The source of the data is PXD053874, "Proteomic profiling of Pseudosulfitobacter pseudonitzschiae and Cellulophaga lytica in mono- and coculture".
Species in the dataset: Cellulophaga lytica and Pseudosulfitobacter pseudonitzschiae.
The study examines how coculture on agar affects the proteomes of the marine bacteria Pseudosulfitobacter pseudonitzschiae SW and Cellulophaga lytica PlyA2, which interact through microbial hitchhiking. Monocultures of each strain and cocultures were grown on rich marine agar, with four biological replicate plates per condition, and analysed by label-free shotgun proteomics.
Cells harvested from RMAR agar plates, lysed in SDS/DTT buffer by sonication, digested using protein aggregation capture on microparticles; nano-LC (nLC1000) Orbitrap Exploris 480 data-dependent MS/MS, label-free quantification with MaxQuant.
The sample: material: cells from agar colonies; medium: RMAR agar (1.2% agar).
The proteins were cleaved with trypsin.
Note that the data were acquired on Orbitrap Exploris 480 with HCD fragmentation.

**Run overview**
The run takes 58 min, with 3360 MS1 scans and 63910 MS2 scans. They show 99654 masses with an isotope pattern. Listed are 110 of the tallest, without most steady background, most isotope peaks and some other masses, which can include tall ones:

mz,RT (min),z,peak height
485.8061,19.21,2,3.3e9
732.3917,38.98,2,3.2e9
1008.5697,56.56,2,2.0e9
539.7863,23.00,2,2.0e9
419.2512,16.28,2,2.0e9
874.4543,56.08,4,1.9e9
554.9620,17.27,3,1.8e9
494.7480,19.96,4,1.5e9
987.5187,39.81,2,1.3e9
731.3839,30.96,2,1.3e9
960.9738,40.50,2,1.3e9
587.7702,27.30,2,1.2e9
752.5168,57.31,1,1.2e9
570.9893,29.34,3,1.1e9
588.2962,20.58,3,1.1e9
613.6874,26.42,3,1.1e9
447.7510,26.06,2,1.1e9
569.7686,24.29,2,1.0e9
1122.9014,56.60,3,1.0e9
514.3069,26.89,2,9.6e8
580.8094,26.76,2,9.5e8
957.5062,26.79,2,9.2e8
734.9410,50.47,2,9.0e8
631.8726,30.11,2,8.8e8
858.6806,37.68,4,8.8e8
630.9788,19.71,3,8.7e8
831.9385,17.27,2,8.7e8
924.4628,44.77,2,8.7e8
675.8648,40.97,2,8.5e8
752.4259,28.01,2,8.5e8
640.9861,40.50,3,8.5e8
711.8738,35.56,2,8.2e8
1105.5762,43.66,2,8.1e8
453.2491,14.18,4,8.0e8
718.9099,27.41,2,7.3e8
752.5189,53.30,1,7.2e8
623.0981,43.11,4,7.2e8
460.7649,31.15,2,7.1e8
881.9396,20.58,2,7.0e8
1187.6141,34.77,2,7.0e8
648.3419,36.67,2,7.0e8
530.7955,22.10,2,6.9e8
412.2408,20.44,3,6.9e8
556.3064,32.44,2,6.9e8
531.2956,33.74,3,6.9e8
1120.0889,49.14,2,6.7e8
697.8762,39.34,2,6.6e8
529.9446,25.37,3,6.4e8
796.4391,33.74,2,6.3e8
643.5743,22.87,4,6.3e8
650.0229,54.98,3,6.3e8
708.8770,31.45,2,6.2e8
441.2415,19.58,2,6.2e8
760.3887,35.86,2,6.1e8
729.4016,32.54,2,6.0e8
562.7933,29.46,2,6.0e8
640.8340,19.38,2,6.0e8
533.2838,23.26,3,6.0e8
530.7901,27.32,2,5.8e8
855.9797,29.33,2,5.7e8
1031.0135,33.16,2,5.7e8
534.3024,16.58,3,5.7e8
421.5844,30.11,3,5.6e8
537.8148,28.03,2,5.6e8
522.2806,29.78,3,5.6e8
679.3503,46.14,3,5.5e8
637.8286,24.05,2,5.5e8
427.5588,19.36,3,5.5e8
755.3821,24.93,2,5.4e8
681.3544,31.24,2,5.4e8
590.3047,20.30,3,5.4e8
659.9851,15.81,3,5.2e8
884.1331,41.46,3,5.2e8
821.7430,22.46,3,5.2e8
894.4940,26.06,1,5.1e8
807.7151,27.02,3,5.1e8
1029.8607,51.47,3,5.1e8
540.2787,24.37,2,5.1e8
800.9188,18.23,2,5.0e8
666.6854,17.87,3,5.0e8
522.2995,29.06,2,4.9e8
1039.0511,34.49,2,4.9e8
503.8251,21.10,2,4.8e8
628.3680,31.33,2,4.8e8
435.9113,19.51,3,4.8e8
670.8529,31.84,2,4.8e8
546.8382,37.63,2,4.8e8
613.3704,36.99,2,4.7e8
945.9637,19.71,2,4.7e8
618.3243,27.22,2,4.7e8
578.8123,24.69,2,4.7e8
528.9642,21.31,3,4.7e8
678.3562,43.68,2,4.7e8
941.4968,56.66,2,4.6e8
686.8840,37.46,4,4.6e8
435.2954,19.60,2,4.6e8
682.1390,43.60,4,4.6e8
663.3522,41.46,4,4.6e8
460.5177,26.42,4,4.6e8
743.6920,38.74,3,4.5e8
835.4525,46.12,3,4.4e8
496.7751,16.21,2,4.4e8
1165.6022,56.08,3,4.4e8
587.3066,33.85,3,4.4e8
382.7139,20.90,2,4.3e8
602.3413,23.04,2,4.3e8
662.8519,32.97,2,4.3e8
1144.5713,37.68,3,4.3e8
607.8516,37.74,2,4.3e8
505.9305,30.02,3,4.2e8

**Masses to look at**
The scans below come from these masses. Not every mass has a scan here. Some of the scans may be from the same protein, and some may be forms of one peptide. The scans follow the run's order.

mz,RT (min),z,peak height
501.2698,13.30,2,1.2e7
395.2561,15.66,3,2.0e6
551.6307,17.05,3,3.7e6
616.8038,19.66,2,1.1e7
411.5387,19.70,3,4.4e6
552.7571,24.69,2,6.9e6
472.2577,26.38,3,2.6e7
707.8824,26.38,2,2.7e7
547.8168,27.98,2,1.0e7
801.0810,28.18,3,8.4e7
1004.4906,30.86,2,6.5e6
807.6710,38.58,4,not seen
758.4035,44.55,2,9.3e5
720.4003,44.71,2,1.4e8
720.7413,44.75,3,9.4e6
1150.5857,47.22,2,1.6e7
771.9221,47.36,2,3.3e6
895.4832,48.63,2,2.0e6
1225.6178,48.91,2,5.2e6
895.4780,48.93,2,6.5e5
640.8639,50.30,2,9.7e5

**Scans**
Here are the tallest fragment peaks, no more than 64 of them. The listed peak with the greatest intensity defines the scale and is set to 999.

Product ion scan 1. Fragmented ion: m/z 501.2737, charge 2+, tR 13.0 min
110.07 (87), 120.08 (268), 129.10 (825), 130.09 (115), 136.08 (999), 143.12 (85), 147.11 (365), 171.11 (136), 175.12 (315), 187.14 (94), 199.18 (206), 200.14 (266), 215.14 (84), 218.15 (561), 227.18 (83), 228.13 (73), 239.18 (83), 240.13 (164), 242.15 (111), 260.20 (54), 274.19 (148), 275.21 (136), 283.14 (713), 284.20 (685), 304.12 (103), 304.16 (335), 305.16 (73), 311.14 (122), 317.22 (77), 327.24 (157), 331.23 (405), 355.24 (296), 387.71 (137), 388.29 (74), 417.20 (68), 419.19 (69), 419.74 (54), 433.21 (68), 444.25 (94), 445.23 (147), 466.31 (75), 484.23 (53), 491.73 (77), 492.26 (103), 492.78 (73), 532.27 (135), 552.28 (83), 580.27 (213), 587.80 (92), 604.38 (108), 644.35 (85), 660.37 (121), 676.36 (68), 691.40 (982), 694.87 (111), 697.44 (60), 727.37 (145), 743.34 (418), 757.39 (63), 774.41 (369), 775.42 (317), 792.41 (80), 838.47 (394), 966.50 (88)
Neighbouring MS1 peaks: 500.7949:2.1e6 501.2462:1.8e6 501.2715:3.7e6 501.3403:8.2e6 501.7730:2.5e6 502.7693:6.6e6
Suggested sequence: YFSSEIKK 0.90
Explained peaks: 147.11 [y1 +K] | 275.21 [y2 +K] | 388.29 [y3 +I] | 604.38 [y5 +SE] | 691.40 [y6 +S] | 838.47 [y7 +F] | 419.74 [y7^2] | 311.14 [b2 +YF] | 129.10 [y1-H2O] | 130.09 [y1-NH3] | 283.14 [a2] | 492.26 [parent-H2O^2] | 304.12 [int(SSE)] | 417.20 [int(SSEI)] | 120.08 [imm(F)] | 136.08 [imm(Y)]

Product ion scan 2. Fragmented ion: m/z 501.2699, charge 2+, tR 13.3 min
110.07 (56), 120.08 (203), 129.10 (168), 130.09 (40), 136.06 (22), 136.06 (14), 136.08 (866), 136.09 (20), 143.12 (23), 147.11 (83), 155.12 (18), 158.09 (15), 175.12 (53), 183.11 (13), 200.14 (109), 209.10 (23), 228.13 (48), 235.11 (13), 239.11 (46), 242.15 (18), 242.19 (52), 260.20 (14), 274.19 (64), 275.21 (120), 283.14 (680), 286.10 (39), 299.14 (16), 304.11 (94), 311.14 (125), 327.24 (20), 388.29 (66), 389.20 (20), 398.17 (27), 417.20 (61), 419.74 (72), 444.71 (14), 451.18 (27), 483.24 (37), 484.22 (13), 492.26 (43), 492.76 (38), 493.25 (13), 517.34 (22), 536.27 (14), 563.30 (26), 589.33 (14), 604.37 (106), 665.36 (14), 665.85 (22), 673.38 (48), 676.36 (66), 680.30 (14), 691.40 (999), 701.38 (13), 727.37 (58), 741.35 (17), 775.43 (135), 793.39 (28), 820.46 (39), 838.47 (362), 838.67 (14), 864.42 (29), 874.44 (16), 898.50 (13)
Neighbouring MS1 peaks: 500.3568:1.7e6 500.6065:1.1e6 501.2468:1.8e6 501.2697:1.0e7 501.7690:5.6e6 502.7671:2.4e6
The same precursor as scan 1 and at about the same time. Recurring here: that scan's b2, y1, y2, y3, y5, y6, y7 and y7^2.
Suggested sequence: YFSSEIKK 0.99
Explained peaks: 147.11 [y1 +K] | 275.21 [y2 +K] | 388.29 [y3 +I] | 517.34 [y4 +E] | 604.37 [y5 +S] | 691.40 [y6 +S] | 838.47 [y7 +F] | 419.74 [y7^2] | 311.14 [b2 +YF] | 398.17 [b3 +S] | 129.10 [y1-H2O] | 130.09 [y1-NH3] | 673.38 [y6-H2O] | 820.46 [y7-H2O] | 283.14 [a2] | 492.26 [parent-H2O^2] | 492.76 [parent-NH3^2] | 235.11 [int(FS)] | 242.19 [int(IK)] | 286.10 [int(SSE-H2O)] | 304.11 [int(SSE)] | 417.20 [int(SSEI)] | 451.18 [int(FSSE)] | 120.08 [imm(F)] | 136.08 [imm(Y)]

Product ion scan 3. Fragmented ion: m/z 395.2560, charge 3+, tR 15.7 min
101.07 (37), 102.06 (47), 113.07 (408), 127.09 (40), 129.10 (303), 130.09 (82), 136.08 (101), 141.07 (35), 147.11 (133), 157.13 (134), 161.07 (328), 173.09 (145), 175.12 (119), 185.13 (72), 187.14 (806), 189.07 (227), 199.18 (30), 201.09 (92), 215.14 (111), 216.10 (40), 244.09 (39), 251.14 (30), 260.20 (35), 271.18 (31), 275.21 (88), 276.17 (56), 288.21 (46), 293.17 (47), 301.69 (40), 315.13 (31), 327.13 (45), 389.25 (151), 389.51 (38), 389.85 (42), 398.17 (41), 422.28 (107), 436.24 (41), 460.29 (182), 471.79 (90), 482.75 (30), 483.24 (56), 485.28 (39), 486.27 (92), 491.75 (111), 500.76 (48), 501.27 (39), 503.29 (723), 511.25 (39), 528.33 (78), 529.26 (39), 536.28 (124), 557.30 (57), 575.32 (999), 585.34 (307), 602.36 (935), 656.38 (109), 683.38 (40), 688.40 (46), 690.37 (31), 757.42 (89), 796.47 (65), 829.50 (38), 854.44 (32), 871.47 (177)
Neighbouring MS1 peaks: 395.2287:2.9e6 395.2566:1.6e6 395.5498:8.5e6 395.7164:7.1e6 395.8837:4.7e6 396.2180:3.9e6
Suggested sequence: KLLLNRGELK 0.80; else another sequence or form 0.20
Explained peaks: 147.11 [y1 +K] | 260.20 [y2 +L] | 602.36 [y5 +RGE] | 301.69 [y5^2] | 829.50 [y7 +LN] | 471.79 [y8^2 +L] | 528.33 [y9^2 +L] | 129.10 [y1-H2O] | 130.09 [y1-NH3] | 585.34 [y5-NH3] | 293.17 [y5-NH3^2] | 389.25 [parent-H2O^3] | 102.06 [imm(E)]
Probable second peptide in the scan: LAENTAYFKK (3+), giving 185.13 [b2] | 275.21 [y2] | 422.28 [y3] | 529.26 [b5] | 656.38 [y5] | 757.42 [y6] | 871.47 [y7]

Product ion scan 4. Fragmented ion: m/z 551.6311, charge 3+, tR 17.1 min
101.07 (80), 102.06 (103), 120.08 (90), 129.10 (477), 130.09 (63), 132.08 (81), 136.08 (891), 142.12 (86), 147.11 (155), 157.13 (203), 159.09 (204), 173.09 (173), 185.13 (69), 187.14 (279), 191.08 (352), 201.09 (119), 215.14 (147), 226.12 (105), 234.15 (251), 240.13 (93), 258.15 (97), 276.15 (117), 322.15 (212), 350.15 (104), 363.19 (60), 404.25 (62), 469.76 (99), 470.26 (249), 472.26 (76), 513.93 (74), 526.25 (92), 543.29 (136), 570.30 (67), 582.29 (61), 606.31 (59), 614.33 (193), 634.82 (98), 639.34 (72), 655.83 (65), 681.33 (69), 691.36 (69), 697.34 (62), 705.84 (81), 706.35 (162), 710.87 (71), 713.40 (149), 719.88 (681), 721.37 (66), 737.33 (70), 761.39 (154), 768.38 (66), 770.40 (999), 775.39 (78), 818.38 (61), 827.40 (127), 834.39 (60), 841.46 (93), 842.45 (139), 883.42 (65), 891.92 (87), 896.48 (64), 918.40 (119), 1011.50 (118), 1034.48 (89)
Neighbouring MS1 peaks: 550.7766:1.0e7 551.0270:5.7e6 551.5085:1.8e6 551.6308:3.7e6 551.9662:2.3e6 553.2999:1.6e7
Suggested sequence: ITGLEKDKELYESK 0.99
Explained peaks: 147.11 [y1 +K] | 234.15 [y2 +S] | 363.19 [y3 +E] | 526.25 [y4 +Y] | 639.34 [y5 +L] | 768.38 [y6 +E] | 896.48 [y7 +K] | 1011.50 [y8 +D] | 570.30 [y9^2 +K] | 634.82 [y10^2 +E] | 691.36 [y11^2 +L] | 719.88 [y12^2 +G] | 770.40 [y13^2 +T] | 513.93 [y13^3] | 215.14 [b2 +IT] | 129.10 [y1-H2O] | 130.09 [y1-NH3] | 173.09 [y3-H2O^2] | 710.87 [y12-H2O^2] | 761.39 [y13-H2O^2] | 187.14 [a2] | 240.13 [int(EK-H2O)] | 258.15 [int(EK)] | 102.06 [imm(E)] | 136.08 [imm(Y)]
Probable second peptide in the scan: YWAENQTFKAENNSDKEK (4+), giving 276.15 [y2] | 350.15 [b2] | 404.25 [y3] | 606.31 [y5] | 834.39 [y7] | 1034.48 [y9]

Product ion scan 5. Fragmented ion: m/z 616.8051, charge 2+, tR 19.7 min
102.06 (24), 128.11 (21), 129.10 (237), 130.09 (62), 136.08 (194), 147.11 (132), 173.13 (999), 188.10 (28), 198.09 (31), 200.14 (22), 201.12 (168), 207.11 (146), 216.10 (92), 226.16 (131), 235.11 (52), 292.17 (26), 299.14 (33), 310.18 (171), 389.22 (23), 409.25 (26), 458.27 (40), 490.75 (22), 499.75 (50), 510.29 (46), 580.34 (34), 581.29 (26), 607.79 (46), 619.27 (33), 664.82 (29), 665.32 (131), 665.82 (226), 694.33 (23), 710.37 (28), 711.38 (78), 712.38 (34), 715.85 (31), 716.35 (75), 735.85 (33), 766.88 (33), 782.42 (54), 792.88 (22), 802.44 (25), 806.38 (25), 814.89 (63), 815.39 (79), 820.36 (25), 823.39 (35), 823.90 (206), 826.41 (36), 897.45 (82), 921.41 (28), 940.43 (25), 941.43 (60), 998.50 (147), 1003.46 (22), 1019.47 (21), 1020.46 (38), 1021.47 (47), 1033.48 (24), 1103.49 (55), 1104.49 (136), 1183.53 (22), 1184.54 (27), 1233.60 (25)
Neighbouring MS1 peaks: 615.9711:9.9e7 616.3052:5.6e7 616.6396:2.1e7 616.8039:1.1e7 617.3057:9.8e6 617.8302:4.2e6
Suggested sequence: AYTDAMFASKK 0.99
Explained peaks: 147.11 [y1 +K] | 580.34 [y5] | 711.38 [y6 +M] | 782.42 [y7 +A] | 897.45 [y8 +D] | 998.50 [y9 +T] | 499.75 [y9^2] | 581.29 [y10^2 +Y] | 235.11 [b2 +AY] | 129.10 [y1-H2O] | 130.09 [y1-NH3] | 490.75 [y9-H2O^2] | 207.11 [a2] | 607.79 [parent-H2O^2] | 136.08 [imm(Y)]

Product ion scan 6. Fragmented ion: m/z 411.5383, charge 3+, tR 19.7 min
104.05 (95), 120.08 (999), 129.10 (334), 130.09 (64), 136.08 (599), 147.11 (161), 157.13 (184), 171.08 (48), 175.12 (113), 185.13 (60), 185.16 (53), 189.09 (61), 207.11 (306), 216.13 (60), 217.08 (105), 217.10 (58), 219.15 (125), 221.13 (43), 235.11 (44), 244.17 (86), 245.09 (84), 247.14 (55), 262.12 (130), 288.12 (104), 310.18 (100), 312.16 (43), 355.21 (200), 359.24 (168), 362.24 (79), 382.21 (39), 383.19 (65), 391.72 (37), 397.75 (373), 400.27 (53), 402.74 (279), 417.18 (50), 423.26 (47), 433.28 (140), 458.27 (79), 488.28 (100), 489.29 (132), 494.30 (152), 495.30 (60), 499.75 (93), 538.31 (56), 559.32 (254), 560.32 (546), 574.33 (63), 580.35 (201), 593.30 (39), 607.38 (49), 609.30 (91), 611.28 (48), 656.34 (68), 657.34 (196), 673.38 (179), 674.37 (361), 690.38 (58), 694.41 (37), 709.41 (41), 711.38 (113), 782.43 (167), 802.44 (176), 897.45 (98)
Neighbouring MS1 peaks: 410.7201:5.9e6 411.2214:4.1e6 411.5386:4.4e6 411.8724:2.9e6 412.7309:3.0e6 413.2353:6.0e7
The same neutral mass as scan 5, at another charge and at about the same time. Shared peaks include that scan's b2, y1, y5, y6, y7, y8 and y9^2.
Suggested sequence: AYTDAMFASKK 0.99
Explained peaks: 147.11 [y1 +K] | 362.24 [y3 +SK] | 433.28 [y4 +A] | 580.35 [y5 +F] | 711.38 [y6 +M] | 782.43 [y7 +A] | 391.72 [y7^2] | 897.45 [y8 +D] | 499.75 [y9^2 +T] | 235.11 [b2 +AY] | 129.10 [y1-H2O] | 130.09 [y1-NH3] | 207.11 [a2] | 288.12 [int(TDA)] | 104.05 [imm(M)] | 120.08 [imm(F)] | 136.08 [imm(Y)]

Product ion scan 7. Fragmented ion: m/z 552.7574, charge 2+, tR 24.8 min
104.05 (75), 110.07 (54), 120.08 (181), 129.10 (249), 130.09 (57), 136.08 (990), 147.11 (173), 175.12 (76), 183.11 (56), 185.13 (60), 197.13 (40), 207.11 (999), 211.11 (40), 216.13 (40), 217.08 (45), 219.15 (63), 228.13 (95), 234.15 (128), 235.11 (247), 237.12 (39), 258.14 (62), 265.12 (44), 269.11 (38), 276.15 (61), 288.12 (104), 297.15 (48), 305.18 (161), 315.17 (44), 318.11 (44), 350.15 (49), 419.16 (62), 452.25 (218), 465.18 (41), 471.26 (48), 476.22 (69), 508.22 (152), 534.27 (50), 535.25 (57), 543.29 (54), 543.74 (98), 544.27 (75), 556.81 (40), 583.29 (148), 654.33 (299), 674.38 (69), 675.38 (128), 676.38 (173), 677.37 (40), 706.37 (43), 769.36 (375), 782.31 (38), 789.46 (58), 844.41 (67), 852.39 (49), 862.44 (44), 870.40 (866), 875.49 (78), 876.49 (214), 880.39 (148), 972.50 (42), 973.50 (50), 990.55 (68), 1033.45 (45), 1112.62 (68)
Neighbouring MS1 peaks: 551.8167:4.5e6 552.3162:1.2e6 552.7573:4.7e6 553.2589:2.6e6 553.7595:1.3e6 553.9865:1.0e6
Compared with scan 6, the neutral mass is about 128.09 Da lighter. Recurring here: that scan's b2 and y1. Shifted by that mass: scan 6's y3 to 234.15 (y2 here), y4 to 305.18 (y3 here), y5 to 452.25 (y4 here), y6 to 583.29 (y5 here), y7 to 654.33 (y6 here).
Suggested sequence: AYTDAMFASK 0.99
Explained peaks: 147.11 [y1 +K] | 234.15 [y2 +S] | 305.18 [y3 +A] | 452.25 [y4 +F] | 583.29 [y5 +M] | 654.33 [y6 +A] | 769.36 [y7 +D] | 870.40 [y8 +T] | 235.11 [b2 +AY] | 129.10 [y1-H2O] | 130.09 [y1-NH3] | 216.13 [y2-H2O] | 852.39 [y8-H2O] | 207.11 [a2] | 217.08 [int(TD)] | 237.12 [int(YT-CO)] | 265.12 [int(YT)] | 288.12 [int(TDA)] | 318.11 [int(DAM)] | 350.15 [int(AMF)] | 419.16 [int(TDAM)] | 465.18 [int(DAMF)] | 104.05 [imm(M)] | 120.08 [imm(F)] | 136.08 [imm(Y)]

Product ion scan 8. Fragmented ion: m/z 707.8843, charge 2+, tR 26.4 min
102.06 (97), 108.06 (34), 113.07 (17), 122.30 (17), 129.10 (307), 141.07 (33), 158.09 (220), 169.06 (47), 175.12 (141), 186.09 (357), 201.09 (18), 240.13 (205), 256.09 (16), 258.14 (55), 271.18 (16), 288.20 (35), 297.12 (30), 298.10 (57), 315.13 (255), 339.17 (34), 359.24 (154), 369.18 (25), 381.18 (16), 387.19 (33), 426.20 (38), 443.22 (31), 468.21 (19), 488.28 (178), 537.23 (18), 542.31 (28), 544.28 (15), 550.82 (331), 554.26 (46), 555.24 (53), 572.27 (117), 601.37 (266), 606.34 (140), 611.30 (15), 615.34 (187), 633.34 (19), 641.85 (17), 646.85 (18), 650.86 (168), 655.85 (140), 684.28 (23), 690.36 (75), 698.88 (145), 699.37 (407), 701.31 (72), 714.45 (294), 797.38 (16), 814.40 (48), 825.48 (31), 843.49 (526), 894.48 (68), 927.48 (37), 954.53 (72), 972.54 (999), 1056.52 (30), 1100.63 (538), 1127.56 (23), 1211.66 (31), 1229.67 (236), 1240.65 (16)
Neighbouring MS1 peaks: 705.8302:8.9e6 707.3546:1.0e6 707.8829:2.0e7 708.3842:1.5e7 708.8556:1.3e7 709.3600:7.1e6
Suggested sequence: NAEKEELLEAIR 0.99
Explained peaks: 175.12 [y1 +R] | 288.20 [y2 +I] | 359.24 [y3 +A] | 488.28 [y4 +E] | 601.37 [y5 +L] | 714.45 [y6 +L] | 843.49 [y7 +E] | 972.54 [y8 +E] | 1100.63 [y9 +K] | 550.82 [y9^2] | 1229.67 [y10 +E] | 615.34 [y10^2] | 650.86 [y11^2 +A] | 186.09 [b2 +NA] | 315.13 [b3 +E] | 443.22 [b4 +K] | 572.27 [b5 +E] | 701.31 [b6 +E] | 814.40 [b7 +L] | 927.48 [b8 +L] | 1056.52 [b9 +E] | 1127.56 [b10 +A] | 1240.65 [b11 +I] | 271.18 [y2-NH3] | 825.48 [y7-H2O] | 954.53 [y8-H2O] | 542.31 [y9-NH3^2] | 1211.66 [y10-H2O] | 606.34 [y10-H2O^2] | 641.85 [y11-H2O^2] | 169.06 [b2-NH3] | 297.12 [b3-H2O] | 298.10 [b3-NH3] | 426.20 [b4-NH3] | 554.26 [b5-H2O] | 555.24 [b5-NH3] | 684.28 [b6-NH3] | 158.09 [a2] | 698.88 [parent-H2O^2] | 699.37 [parent-NH3^2] | 201.09 [int(AE)] | 240.13 [int(EK-H2O)] | 258.14 [int(EK)] | 369.18 [int(EKE-H2O)] | 387.19 [int(EKE)] | 102.06 [imm(E)]

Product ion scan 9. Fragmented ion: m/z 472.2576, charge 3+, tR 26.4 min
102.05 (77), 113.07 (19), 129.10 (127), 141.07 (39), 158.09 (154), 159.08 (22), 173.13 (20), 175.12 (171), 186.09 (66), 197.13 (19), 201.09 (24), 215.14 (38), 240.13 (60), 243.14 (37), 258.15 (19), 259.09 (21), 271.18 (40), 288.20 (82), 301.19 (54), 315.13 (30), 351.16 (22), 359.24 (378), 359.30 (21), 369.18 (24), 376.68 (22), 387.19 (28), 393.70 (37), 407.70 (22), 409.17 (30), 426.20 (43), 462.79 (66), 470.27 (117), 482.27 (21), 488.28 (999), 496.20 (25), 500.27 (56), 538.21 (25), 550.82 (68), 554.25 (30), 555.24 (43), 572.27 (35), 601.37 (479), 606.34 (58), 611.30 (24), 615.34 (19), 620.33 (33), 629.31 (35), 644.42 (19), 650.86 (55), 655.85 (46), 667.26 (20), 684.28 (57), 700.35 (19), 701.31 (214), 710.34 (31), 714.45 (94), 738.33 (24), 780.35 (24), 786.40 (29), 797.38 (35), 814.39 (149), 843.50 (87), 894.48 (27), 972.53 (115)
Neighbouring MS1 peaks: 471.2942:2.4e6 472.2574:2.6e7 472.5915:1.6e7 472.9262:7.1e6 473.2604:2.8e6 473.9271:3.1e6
The same neutral mass as scan 8, at another charge and at about the same time. The peaks in common include that scan's y4, y5, y6, y7, y8, y9^2, y10^2 and y11^2.
Suggested sequence: NAEKEELLEAIR 0.99
Explained peaks: 175.12 [y1 +R] | 288.20 [y2 +I] | 359.24 [y3 +A] | 488.28 [y4 +E] | 601.37 [y5 +L] | 301.19 [y5^2] | 714.45 [y6 +L] | 843.50 [y7 +E] | 972.53 [y8 +E] | 550.82 [y9^2 +K] | 615.34 [y10^2 +E] | 650.86 [y11^2 +A] | 186.09 [b2 +NA] | 315.13 [b3 +E] | 572.27 [b5 +KE] | 701.31 [b6 +E] | 351.16 [b6^2] | 814.39 [b7 +L] | 407.70 [b7^2] | 271.18 [y2-NH3] | 470.27 [y4-H2O] | 606.34 [y10-H2O^2] | 426.20 [b4-NH3] | 554.25 [b5-H2O] | 555.24 [b5-NH3] | 684.28 [b6-NH3] | 158.09 [a2] | 786.40 [a7] | 201.09 [int(AE)] | 215.14 [int(EL-CO)] | 240.13 [int(EK-H2O)] | 243.14 [int(EL)] | 258.15 [int(EK)] | 259.09 [int(EE)] | 369.18 [int(EKE-H2O)] | 387.19 [int(EKE)] | 500.27 [int(KEEL)] | 102.05 [imm(E)]

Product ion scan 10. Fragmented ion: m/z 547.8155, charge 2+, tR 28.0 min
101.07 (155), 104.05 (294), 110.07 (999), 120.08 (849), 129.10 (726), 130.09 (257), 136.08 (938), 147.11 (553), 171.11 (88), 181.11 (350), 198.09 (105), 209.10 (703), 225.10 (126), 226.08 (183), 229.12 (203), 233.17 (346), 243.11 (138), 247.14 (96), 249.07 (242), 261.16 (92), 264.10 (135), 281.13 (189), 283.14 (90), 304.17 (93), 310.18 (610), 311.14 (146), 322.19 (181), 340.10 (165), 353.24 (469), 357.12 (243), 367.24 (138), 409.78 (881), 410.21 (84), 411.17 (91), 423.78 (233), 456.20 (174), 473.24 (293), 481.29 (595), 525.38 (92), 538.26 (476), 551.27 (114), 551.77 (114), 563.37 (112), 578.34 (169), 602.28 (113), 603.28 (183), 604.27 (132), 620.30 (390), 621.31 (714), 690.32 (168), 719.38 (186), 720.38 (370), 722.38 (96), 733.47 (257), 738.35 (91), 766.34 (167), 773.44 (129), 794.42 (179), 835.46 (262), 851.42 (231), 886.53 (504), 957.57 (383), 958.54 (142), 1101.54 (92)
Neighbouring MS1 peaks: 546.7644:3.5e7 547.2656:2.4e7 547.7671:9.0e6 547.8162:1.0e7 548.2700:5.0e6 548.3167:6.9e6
Suggested sequence: HAIKIGLLDD 0.99
Explained peaks: 249.07 [y2 +DD] | 773.44 [y7] | 886.53 [y8 +I] | 957.57 [y9 +A] | 209.10 [b2 +HA] | 322.19 [b3 +I] | 563.37 [b5 +KI] | 733.47 [b7 +GL] | 367.24 [b7^2] | 423.78 [b8^2 +L] | 481.29 [b9^2 +D] | 304.17 [b3-H2O] | 181.11 [a2] | 110.07 [imm(H)]

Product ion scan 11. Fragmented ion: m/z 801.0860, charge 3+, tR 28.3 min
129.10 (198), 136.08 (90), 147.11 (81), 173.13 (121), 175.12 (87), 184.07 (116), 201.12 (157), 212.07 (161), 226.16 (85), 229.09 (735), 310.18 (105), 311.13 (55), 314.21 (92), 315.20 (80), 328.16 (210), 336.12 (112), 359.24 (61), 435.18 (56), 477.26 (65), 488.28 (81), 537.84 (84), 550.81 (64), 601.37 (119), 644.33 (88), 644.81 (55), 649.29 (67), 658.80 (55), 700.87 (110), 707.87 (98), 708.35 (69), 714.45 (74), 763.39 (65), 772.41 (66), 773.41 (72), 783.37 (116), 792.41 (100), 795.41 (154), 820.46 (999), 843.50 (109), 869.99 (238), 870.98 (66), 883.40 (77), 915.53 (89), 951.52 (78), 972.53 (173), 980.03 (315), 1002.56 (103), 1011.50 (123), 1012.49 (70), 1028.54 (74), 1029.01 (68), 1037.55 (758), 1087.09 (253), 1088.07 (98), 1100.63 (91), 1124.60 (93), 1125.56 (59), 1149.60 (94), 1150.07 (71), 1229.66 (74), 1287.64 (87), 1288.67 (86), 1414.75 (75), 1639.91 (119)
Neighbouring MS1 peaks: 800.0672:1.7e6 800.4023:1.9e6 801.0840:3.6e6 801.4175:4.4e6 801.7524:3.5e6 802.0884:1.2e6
Compared with scan 8, this peptide measures about 986.48 Da heavier. The peaks in common include that scan's y4, y5, y6, y7, y8, y9, y9^2 and y10.
Suggested sequence: NNVDGYVPKNAEKEELLEAIR 0.99
Explained peaks: 175.12 [y1 +R] | 359.24 [y3 +AI] | 488.28 [y4 +E] | 601.37 [y5 +L] | 714.45 [y6 +L] | 843.50 [y7 +E] | 972.53 [y8 +E] | 1100.63 [y9 +K] | 550.81 [y9^2] | 1229.66 [y10 +E] | 1414.75 [y12 +NA] | 707.87 [y12^2] | 1639.91 [y14 +PK] | 820.46 [y14^2] | 869.99 [y15^2 +V] | 951.52 [y16^2 +Y] | 980.03 [y17^2 +G] | 1037.55 [y18^2 +D] | 1087.09 [y19^2 +V] | 229.09 [b2 +NN] | 328.16 [b3 +V] | 1028.54 [y18-H2O^2] | 1029.01 [y18-NH3^2] | 212.07 [b2-NH3] | 311.13 [b3-NH3] | 795.41 [parent-NH3^3] | 226.16 [int(PK)] | 336.12 [int(DGY)] | 435.18 [int(VDGY)] | 136.08 [imm(Y)]

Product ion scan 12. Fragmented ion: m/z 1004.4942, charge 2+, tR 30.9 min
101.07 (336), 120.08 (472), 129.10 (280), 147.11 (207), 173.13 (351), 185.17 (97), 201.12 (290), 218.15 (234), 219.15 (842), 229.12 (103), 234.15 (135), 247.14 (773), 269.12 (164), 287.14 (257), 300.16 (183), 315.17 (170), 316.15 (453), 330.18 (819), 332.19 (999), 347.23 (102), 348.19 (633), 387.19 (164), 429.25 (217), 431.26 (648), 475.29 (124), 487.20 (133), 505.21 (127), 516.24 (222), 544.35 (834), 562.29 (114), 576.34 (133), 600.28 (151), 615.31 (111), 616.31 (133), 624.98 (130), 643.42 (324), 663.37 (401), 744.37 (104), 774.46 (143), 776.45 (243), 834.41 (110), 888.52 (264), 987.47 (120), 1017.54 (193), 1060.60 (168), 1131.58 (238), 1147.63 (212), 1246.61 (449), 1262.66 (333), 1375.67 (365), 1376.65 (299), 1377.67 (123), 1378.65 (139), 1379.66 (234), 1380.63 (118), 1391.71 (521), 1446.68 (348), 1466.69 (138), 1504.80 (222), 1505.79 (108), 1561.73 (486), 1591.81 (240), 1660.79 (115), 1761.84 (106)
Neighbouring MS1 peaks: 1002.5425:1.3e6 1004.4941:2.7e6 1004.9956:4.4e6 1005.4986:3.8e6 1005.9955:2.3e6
Suggested sequence: FVTVDAEDNENMVLVNAK 0.99
Explained peaks: 147.11 [y1 +K] | 218.15 [y2 +A] | 332.19 [y3 +N] | 431.26 [y4 +V] | 544.35 [y5 +L] | 643.42 [y6 +V] | 774.46 [y7 +M] | 1017.54 [y9 +EN] | 1131.58 [y10 +N] | 1246.61 [y11 +D] | 1375.67 [y12 +E] | 1446.68 [y13 +A] | 1561.73 [y14 +D] | 1660.79 [y15 +V] | 1761.84 [y16 +T] | 247.14 [b2 +FV] | 348.19 [b3 +T] | 562.29 [b5 +VD] | 129.10 [y1-H2O] | 201.12 [y2-NH3] | 315.17 [y3-NH3] | 330.18 [b3-H2O] | 429.25 [b4-H2O] | 615.31 [b6-H2O] | 744.37 [b7-H2O] | 219.15 [a2] | 316.15 [int(TVD)] | 387.19 [int(TVDA)] | 120.08 [imm(F)]

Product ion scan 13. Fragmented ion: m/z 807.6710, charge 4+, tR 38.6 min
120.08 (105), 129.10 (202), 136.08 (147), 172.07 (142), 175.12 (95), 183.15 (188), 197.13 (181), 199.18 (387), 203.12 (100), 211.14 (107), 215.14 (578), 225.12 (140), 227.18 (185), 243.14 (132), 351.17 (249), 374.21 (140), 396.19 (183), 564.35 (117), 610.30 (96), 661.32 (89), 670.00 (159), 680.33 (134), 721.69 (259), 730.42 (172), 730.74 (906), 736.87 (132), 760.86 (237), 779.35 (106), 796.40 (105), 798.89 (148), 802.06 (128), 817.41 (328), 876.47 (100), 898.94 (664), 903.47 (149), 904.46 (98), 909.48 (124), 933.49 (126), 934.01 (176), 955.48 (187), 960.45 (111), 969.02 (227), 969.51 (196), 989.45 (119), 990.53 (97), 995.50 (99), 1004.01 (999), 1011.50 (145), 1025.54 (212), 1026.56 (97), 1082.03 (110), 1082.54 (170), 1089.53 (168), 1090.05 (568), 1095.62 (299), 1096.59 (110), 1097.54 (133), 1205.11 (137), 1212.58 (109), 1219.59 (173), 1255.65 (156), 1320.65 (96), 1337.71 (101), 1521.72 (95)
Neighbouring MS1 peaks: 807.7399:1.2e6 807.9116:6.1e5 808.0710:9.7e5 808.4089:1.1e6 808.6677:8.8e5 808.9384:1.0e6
Suggested sequence: LIAEEYTTQEIADELFLSKHTIESYRK 0.60; else another sequence or form 0.40
Explained peaks: 933.49 [y15^2] | 969.02 [y16^2 +A] | 1025.54 [y17^2 +I] | 1090.05 [y18^2 +E] | 227.18 [b2 +LI] | 129.10 [y1-H2O] | 1089.53 [b19-NH3^2] | 199.18 [a2] | 120.08 [imm(F)] | 136.08 [imm(Y)]

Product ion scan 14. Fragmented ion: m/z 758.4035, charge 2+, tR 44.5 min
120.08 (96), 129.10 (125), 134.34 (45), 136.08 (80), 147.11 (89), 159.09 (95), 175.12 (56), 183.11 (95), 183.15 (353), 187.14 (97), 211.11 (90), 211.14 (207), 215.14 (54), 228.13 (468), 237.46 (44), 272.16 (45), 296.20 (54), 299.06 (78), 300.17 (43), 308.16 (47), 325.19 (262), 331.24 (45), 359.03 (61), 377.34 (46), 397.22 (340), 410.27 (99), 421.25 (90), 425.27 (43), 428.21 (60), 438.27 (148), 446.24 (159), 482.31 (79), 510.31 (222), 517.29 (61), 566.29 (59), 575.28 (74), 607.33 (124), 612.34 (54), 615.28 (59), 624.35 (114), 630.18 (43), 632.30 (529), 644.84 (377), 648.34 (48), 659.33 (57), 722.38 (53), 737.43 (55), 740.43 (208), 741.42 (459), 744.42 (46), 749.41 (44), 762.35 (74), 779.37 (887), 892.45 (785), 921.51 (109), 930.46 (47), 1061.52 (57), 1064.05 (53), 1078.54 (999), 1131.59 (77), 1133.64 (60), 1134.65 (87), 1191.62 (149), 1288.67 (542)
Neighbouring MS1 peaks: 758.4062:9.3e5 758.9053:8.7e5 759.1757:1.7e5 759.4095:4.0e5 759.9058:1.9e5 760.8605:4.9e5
Suggested sequence: INPLWLFGEGNQK 0.99
Explained peaks: 147.11 [y1 +K] | 446.24 [y4 +GNQ] | 575.28 [y5 +E] | 632.30 [y6 +G] | 779.37 [y7 +F] | 892.45 [y8 +L] | 1078.54 [y9 +W] | 1191.62 [y10 +L] | 1288.67 [y11 +P] | 644.84 [y11^2] | 228.13 [b2 +IN] | 325.19 [b3 +P] | 438.27 [b4 +L] | 624.35 [b5 +W] | 737.43 [b6 +L] | 129.10 [y1-H2O] | 615.28 [y6-NH3] | 762.35 [y7-NH3] | 211.11 [b2-NH3] | 308.16 [b3-NH3] | 421.25 [b4-NH3] | 607.33 [b5-NH3] | 410.27 [a4] | 183.15 [int(PL-CO)] | 211.14 [int(PL)] | 300.17 [int(LW)] | 397.22 [int(PLW)] | 510.31 [int(PLWL)] | 120.08 [imm(F)] | 159.09 [imm(W)]

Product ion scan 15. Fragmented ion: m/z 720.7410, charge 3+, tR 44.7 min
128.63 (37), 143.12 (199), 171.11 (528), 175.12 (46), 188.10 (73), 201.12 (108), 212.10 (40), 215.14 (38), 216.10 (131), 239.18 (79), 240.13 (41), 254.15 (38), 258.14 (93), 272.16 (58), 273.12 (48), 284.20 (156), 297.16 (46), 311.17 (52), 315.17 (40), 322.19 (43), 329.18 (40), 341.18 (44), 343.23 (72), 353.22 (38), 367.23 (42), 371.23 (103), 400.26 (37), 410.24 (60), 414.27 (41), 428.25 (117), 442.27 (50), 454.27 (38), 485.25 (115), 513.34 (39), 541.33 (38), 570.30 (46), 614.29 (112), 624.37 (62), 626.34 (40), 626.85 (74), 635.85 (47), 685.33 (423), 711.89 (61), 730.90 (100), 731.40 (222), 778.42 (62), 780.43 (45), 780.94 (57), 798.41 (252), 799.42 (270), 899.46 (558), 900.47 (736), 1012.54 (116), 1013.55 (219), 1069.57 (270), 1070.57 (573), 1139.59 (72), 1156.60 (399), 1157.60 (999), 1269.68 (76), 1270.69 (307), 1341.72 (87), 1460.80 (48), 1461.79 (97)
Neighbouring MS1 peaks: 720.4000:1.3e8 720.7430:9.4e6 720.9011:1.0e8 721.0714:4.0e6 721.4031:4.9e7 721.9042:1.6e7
Suggested sequence: no peptide assigned

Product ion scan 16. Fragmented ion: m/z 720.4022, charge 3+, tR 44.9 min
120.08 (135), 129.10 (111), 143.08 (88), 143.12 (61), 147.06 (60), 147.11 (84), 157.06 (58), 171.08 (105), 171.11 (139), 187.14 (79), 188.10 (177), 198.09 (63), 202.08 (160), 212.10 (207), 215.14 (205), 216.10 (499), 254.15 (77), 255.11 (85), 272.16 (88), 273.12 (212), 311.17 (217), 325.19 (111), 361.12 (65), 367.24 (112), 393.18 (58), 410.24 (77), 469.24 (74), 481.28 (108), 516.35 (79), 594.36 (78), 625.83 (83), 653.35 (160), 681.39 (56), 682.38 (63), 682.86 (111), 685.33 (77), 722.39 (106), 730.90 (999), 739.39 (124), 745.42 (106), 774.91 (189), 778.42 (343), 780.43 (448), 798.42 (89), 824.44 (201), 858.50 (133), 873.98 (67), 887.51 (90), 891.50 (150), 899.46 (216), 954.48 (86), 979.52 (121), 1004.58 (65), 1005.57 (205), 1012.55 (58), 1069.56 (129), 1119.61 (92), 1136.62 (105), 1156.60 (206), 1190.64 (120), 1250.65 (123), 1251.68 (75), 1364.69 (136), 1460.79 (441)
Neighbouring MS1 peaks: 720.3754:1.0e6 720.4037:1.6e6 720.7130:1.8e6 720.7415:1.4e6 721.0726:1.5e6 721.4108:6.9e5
Suggested sequence: NTGLTIVPLNMFLNDKGLAK 0.99
Explained peaks: 147.11 [y1 +K] | 516.35 [y5] | 745.42 [y7 +ND] | 858.50 [y8 +L] | 1005.57 [y9 +F] | 1136.62 [y10 +M] | 1250.65 [y11 +N] | 625.83 [y11^2] | 682.38 [y12^2 +L] | 1460.79 [y13 +P] | 730.90 [y13^2] | 780.43 [y14^2 +V] | 887.51 [y16^2 +TI] | 216.10 [b2 +NT] | 273.12 [b3 +G] | 129.10 [y1-H2O] | 722.39 [y13-NH3^2] | 198.09 [b2-H2O] | 255.11 [b3-H2O] | 469.24 [b5-H2O] | 681.39 [b7-H2O] | 188.10 [a2] | 143.12 [int(GL-CO)] | 171.11 [int(GL)] | 187.14 [int(LT-CO)] | 215.14 [int(LT)] | 254.15 [int(TGL-H2O)] | 272.16 [int(TGL)] | 325.19 [int(PLN)] | 120.08 [imm(F)]

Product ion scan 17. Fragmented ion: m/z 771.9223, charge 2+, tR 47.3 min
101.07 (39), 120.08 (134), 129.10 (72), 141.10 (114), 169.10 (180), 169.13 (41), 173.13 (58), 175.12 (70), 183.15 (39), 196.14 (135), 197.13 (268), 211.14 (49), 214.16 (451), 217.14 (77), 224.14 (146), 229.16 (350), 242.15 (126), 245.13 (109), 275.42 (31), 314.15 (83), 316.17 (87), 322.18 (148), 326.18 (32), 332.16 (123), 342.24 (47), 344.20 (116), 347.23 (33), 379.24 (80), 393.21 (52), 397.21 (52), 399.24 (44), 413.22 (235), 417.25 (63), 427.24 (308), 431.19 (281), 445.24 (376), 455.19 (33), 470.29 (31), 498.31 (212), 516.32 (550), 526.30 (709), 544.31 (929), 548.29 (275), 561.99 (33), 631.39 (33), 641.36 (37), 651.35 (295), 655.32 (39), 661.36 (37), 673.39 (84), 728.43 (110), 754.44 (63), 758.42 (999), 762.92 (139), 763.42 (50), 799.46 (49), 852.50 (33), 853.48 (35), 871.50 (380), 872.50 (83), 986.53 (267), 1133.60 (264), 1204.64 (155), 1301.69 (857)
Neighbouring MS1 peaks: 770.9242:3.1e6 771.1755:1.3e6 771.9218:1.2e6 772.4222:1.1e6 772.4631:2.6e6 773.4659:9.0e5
Suggested sequence: QLPAFDLPIPEFR 0.99
Explained peaks: 175.12 [y1 +R] | 322.18 [y2 +F] | 548.29 [y4 +PE] | 661.36 [y5 +I] | 758.42 [y6 +P] | 871.50 [y7 +L] | 986.53 [y8 +D] | 1133.60 [y9 +F] | 1204.64 [y10 +A] | 1301.69 [y11 +P] | 651.35 [y11^2] | 242.15 [b2 +QL] | 224.14 [b2-H2O] | 393.21 [b4-NH3] | 101.07 [a1] | 214.16 [a2] | 762.92 [parent-H2O^2] | 763.42 [parent-NH3^2] | 141.10 [int(PA-CO)] | 169.10 [int(PA)] | 183.15 [int(LP-CO)] | 211.14 [int(LP)] | 316.17 [int(PAF)] | 431.19 [int(PAFD)] | 120.08 [imm(F)]

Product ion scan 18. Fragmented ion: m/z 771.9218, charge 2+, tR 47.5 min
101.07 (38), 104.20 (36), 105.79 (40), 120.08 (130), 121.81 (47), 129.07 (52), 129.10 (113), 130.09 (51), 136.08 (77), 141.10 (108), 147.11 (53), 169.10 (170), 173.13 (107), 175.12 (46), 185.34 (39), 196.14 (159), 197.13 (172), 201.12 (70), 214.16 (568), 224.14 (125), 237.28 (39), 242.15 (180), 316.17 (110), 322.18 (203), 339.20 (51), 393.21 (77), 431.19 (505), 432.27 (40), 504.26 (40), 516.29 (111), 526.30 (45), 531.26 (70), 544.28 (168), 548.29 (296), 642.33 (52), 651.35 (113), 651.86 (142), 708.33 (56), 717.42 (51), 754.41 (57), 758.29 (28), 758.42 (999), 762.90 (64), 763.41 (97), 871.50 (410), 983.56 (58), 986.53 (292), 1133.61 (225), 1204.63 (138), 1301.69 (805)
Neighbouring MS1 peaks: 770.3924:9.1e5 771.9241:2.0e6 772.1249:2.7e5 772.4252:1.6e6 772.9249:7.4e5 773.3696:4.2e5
Same precursor as scan 17 and at about the same time. The peaks in common include that scan's y4, y6, y7, y8, y9, y10, y11 and y11^2.
Suggested sequence: QLPAFDLPIPEFR 0.99
Explained peaks: 175.12 [y1 +R] | 322.18 [y2 +F] | 548.29 [y4 +PE] | 758.42 [y6 +PI] | 871.50 [y7 +L] | 986.53 [y8 +D] | 1133.61 [y9 +F] | 1204.63 [y10 +A] | 1301.69 [y11 +P] | 651.35 [y11^2] | 242.15 [b2 +QL] | 339.20 [b3 +P] | 531.26 [y4-NH3] | 224.14 [b2-H2O] | 393.21 [b4-NH3] | 101.07 [a1] | 214.16 [a2] | 763.41 [parent-NH3^2] | 141.10 [int(PA-CO)] | 169.10 [int(PA)] | 316.17 [int(PAF)] | 431.19 [int(PAFD)] | 544.28 [int(PAFDL)] | 120.08 [imm(F)]

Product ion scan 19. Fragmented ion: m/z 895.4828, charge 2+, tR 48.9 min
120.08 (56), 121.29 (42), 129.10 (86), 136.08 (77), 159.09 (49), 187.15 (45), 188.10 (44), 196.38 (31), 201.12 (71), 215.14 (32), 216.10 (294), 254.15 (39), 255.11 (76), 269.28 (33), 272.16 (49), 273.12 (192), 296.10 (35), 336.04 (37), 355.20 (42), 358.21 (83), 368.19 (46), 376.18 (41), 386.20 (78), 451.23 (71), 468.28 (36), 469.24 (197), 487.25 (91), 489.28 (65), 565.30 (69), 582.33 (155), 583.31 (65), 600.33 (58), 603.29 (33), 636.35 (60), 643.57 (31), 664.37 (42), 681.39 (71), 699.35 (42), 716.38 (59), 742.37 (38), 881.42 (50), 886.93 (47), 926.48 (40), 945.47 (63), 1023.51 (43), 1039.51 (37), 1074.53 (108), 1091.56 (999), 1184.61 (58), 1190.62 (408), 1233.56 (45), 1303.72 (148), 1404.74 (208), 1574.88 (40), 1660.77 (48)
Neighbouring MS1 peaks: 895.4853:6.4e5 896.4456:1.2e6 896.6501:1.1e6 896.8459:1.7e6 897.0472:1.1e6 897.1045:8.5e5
Compared with scan 16, this peptide measures about 369.23 Da lighter. Shared peaks include that scan's b2 and b3. Shifted by that mass: that scan's y7 to 376.18 (y3 here), y8 to 489.28 (y4 here), y9 to 636.35 (y5 here), y11 to 881.42 (y7 here), y13 to 1091.56 (y9 here).
Suggested sequence: NTGLTIVPLNMFLNDK 0.99
Explained peaks: 376.18 [y3 +NDK] | 489.28 [y4 +L] | 636.35 [y5 +F] | 881.42 [y7 +NM] | 1091.56 [y9 +PL] | 1190.62 [y10 +V] | 1303.72 [y11 +I] | 1404.74 [y12 +T] | 1574.88 [y14 +GL] | 216.10 [b2 +NT] | 273.12 [b3 +G] | 386.20 [b4 +L] | 487.25 [b5 +T] | 600.33 [b6 +I] | 129.10 [y1-H2O] | 1074.53 [y9-NH3] | 255.11 [b3-H2O] | 368.19 [b4-H2O] | 469.24 [b5-H2O] | 582.33 [b6-H2O] | 583.31 [b6-NH3] | 681.39 [b7-H2O] | 188.10 [a2] | 358.21 [a4] | 187.15 [int(LT-CO)] | 215.14 [int(LT)] | 254.15 [int(TGL-H2O)] | 272.16 [int(TGL)] | 716.38 [int(PLNMFL)] | 120.08 [imm(F)]

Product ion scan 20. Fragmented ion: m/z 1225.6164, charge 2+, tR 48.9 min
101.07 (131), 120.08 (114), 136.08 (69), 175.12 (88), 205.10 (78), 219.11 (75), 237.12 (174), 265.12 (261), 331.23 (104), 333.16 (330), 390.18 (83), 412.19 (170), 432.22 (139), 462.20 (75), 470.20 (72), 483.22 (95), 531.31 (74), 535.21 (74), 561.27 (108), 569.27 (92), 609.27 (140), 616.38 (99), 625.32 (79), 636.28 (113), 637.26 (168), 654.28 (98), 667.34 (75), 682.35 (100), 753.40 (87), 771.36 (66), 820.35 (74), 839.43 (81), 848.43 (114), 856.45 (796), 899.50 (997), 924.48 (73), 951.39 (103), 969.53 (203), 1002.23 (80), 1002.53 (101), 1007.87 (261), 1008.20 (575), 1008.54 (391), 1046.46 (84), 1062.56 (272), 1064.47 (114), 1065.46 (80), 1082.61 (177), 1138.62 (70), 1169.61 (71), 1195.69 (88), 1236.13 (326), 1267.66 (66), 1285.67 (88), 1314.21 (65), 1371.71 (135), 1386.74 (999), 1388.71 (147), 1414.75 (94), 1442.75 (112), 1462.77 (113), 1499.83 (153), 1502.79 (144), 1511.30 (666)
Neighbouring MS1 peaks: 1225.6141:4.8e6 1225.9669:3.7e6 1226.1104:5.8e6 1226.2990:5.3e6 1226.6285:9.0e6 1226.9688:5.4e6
Suggested sequence: GFQVEGDSMLPNLYPGEWVLAK 0.90
Explained peaks: 331.23 [y3 +LAK] | 616.38 [y5 +WV] | 899.50 [y8 +PGE] | 1062.56 [y9 +Y] | 1386.74 [y12 +PNL] | 1499.83 [y13 +L] | 205.10 [b2 +GF] | 333.16 [b3 +Q] | 432.22 [b4 +V] | 561.27 [b5 +E] | 820.35 [b8 +GDS] | 951.39 [b9 +M] | 1064.47 [b10 +L] | 1046.46 [b10-H2O] | 470.20 [int(PGEW)] | 569.27 [int(PGEWV)] | 682.35 [int(PGEWVL)] | 101.07 [imm(Q)] | 120.08 [imm(F)] | 136.08 [imm(Y)]
Probable second peptide in the scan: TYFAGNPPSNSALGSITIEINNSMILLPNNPMKR (3+), giving 175.12 [y1] | 265.12 [b2] | 412.19 [b3] | 483.22 [b4] | 531.31 [y4] | 856.45 [y7] | 969.53 [y8] | 1082.61 [y9]

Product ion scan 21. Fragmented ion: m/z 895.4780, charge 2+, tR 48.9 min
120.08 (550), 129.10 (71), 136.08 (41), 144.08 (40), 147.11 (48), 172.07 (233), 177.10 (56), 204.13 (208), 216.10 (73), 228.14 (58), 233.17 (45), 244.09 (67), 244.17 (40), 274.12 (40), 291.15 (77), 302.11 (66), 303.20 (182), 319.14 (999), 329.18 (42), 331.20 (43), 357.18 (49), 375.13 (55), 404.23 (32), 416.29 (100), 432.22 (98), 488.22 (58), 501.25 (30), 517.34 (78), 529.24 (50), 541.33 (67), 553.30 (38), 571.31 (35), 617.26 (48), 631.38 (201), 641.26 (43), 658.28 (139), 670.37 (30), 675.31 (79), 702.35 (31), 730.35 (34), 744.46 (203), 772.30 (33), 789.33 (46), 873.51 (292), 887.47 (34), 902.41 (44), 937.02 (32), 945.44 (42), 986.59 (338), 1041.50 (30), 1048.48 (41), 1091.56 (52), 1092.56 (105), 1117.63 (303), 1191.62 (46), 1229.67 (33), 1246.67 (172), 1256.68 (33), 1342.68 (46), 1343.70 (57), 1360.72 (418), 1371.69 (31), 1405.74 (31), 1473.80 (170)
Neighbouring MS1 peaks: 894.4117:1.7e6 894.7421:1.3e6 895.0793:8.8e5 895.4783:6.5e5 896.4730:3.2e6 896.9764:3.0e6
Suggested sequence: NTGLTIVPLNMFLNDK 0.45; else another sequence or form 0.55
Explained peaks: 147.11 [y1 +K] | 1091.56 [y9] | 216.10 [b2 +NT] | 129.10 [y1-H2O] | 120.08 [imm(F)]

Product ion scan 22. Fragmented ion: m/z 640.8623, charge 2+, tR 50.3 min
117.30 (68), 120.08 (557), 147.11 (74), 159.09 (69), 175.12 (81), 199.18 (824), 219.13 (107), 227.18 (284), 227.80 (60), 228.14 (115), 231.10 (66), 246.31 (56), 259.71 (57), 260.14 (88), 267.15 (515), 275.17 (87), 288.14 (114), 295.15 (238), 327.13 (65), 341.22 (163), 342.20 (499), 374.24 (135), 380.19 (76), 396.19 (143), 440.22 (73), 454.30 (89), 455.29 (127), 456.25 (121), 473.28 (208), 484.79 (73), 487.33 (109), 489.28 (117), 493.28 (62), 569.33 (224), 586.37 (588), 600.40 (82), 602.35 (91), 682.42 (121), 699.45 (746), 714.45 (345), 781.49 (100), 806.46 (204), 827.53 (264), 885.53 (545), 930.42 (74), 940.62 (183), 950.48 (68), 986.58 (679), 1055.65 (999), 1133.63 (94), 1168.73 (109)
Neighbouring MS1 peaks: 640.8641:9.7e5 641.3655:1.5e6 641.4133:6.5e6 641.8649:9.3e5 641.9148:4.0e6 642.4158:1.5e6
Suggested sequence: FFTWILNIAR 0.99
Explained peaks: 175.12 [y1 +R] | 473.28 [y4 +NIA] | 586.37 [y5 +L] | 699.45 [y6 +I] | 885.53 [y7 +W] | 986.58 [y8 +T] | 1133.63 [y9 +F] | 295.15 [b2 +FF] | 396.19 [b3 +T] | 456.25 [y4-NH3] | 569.33 [y5-NH3] | 682.42 [y6-NH3] | 484.79 [y8-H2O^2] | 267.15 [a2] | 199.18 [int(IL-CO)] | 227.18 [int(IL)] | 228.14 [int(LN)] | 260.14 [int(TW-CO)] | 288.14 [int(TW)] | 341.22 [int(ILN)] | 454.30 [int(ILNI)] | 120.08 [imm(F)] | 159.09 [imm(W)]

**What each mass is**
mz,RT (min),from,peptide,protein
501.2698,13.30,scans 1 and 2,YFSSEIKK,"Two component transcriptional regulator, LuxR family (F0RDU0)"
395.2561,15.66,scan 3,KLLLNRGELK (uncertain),"smpB, if the peptide is right"
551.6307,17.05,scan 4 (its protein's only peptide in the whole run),ITGLEKDKELYESK,"Signal transduction histidine kinase, LytS (F0RCM7) (rests on one peptide)"
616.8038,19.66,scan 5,AYTDAMFASKK,"Two component transcriptional regulator, LuxR family (F0RDU0)"
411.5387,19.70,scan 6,AYTDAMFASKK,"Two component transcriptional regulator, LuxR family (F0RDU0)"
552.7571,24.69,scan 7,AYTDAMFASK,"Two component transcriptional regulator, LuxR family (F0RDU0)"
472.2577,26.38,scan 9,NAEKEELLEAIR,"Two component transcriptional regulator, LuxR family (F0RDU0)"
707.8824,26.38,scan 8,NAEKEELLEAIR,"Two component transcriptional regulator, LuxR family (F0RDU0)"
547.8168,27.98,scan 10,HAIKIGLLDD,"Two component transcriptional regulator, LuxR family (F0RDU0)"
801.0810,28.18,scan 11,NNVDGYVPKNAEKEELLEAIR,"Two component transcriptional regulator, LuxR family (F0RDU0)"
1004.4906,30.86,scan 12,FVTVDAEDNENMVLVNAK,Helix-turn-helix domain protein (F0RB26)
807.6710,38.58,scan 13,LIAEEYTTQEIADELFLSKHTIESYRK (uncertain),"Two component transcriptional regulator, LuxR family (F0RDU0), if the peptide is right"
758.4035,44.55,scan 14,INPLWLFGEGNQK,Helix-turn-helix domain protein (F0RB26)
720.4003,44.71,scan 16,NTGLTIVPLNMFLNDKGLAK,smpB
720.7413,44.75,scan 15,unknown,-
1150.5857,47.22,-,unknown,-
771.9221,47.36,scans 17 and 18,QLPAFDLPIPEFR,Helix-turn-helix domain protein (F0RB26)
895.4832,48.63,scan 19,NTGLTIVPLNMFLNDK,smpB
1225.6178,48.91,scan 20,GFQVEGDSMLPNLYPGEWVLAK,Helix-turn-helix domain protein (F0RB26)
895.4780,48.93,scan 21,NTGLTIVPLNMFLNDK (only a guess),"smpB, if the peptide is right"
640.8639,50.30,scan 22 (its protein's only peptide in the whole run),FFTWILNIAR,"RNA polymerase, sigma-24 subunit, ECF subfamily (F0RI62) (rests on one peptide)"

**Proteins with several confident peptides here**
- Scans 1, 2, 5, 6, 7, 8, 9, 10 and 11: 6 peptides of Two component transcriptional regulator, LuxR family (Celly_2029, F0RDU0). These scans cover residues 101-121, 129-147 and 206-215 of its 215 residues. Scan 13 may belong here too.
- Scans 12, 14, 17, 18 and 20: 4 peptides of Helix-turn-helix domain protein (Celly_2786, F0RB26). These scans cover residues 60-72, 85-102, 119-131 and 137-158 of its 251 residues.
- Scans 16 and 19: 2 peptides of SsrA-binding protein (smpB, F0R9X0). These scans cover residues 99-118 of its 154 residues. Scans 3 and 21 may belong here too.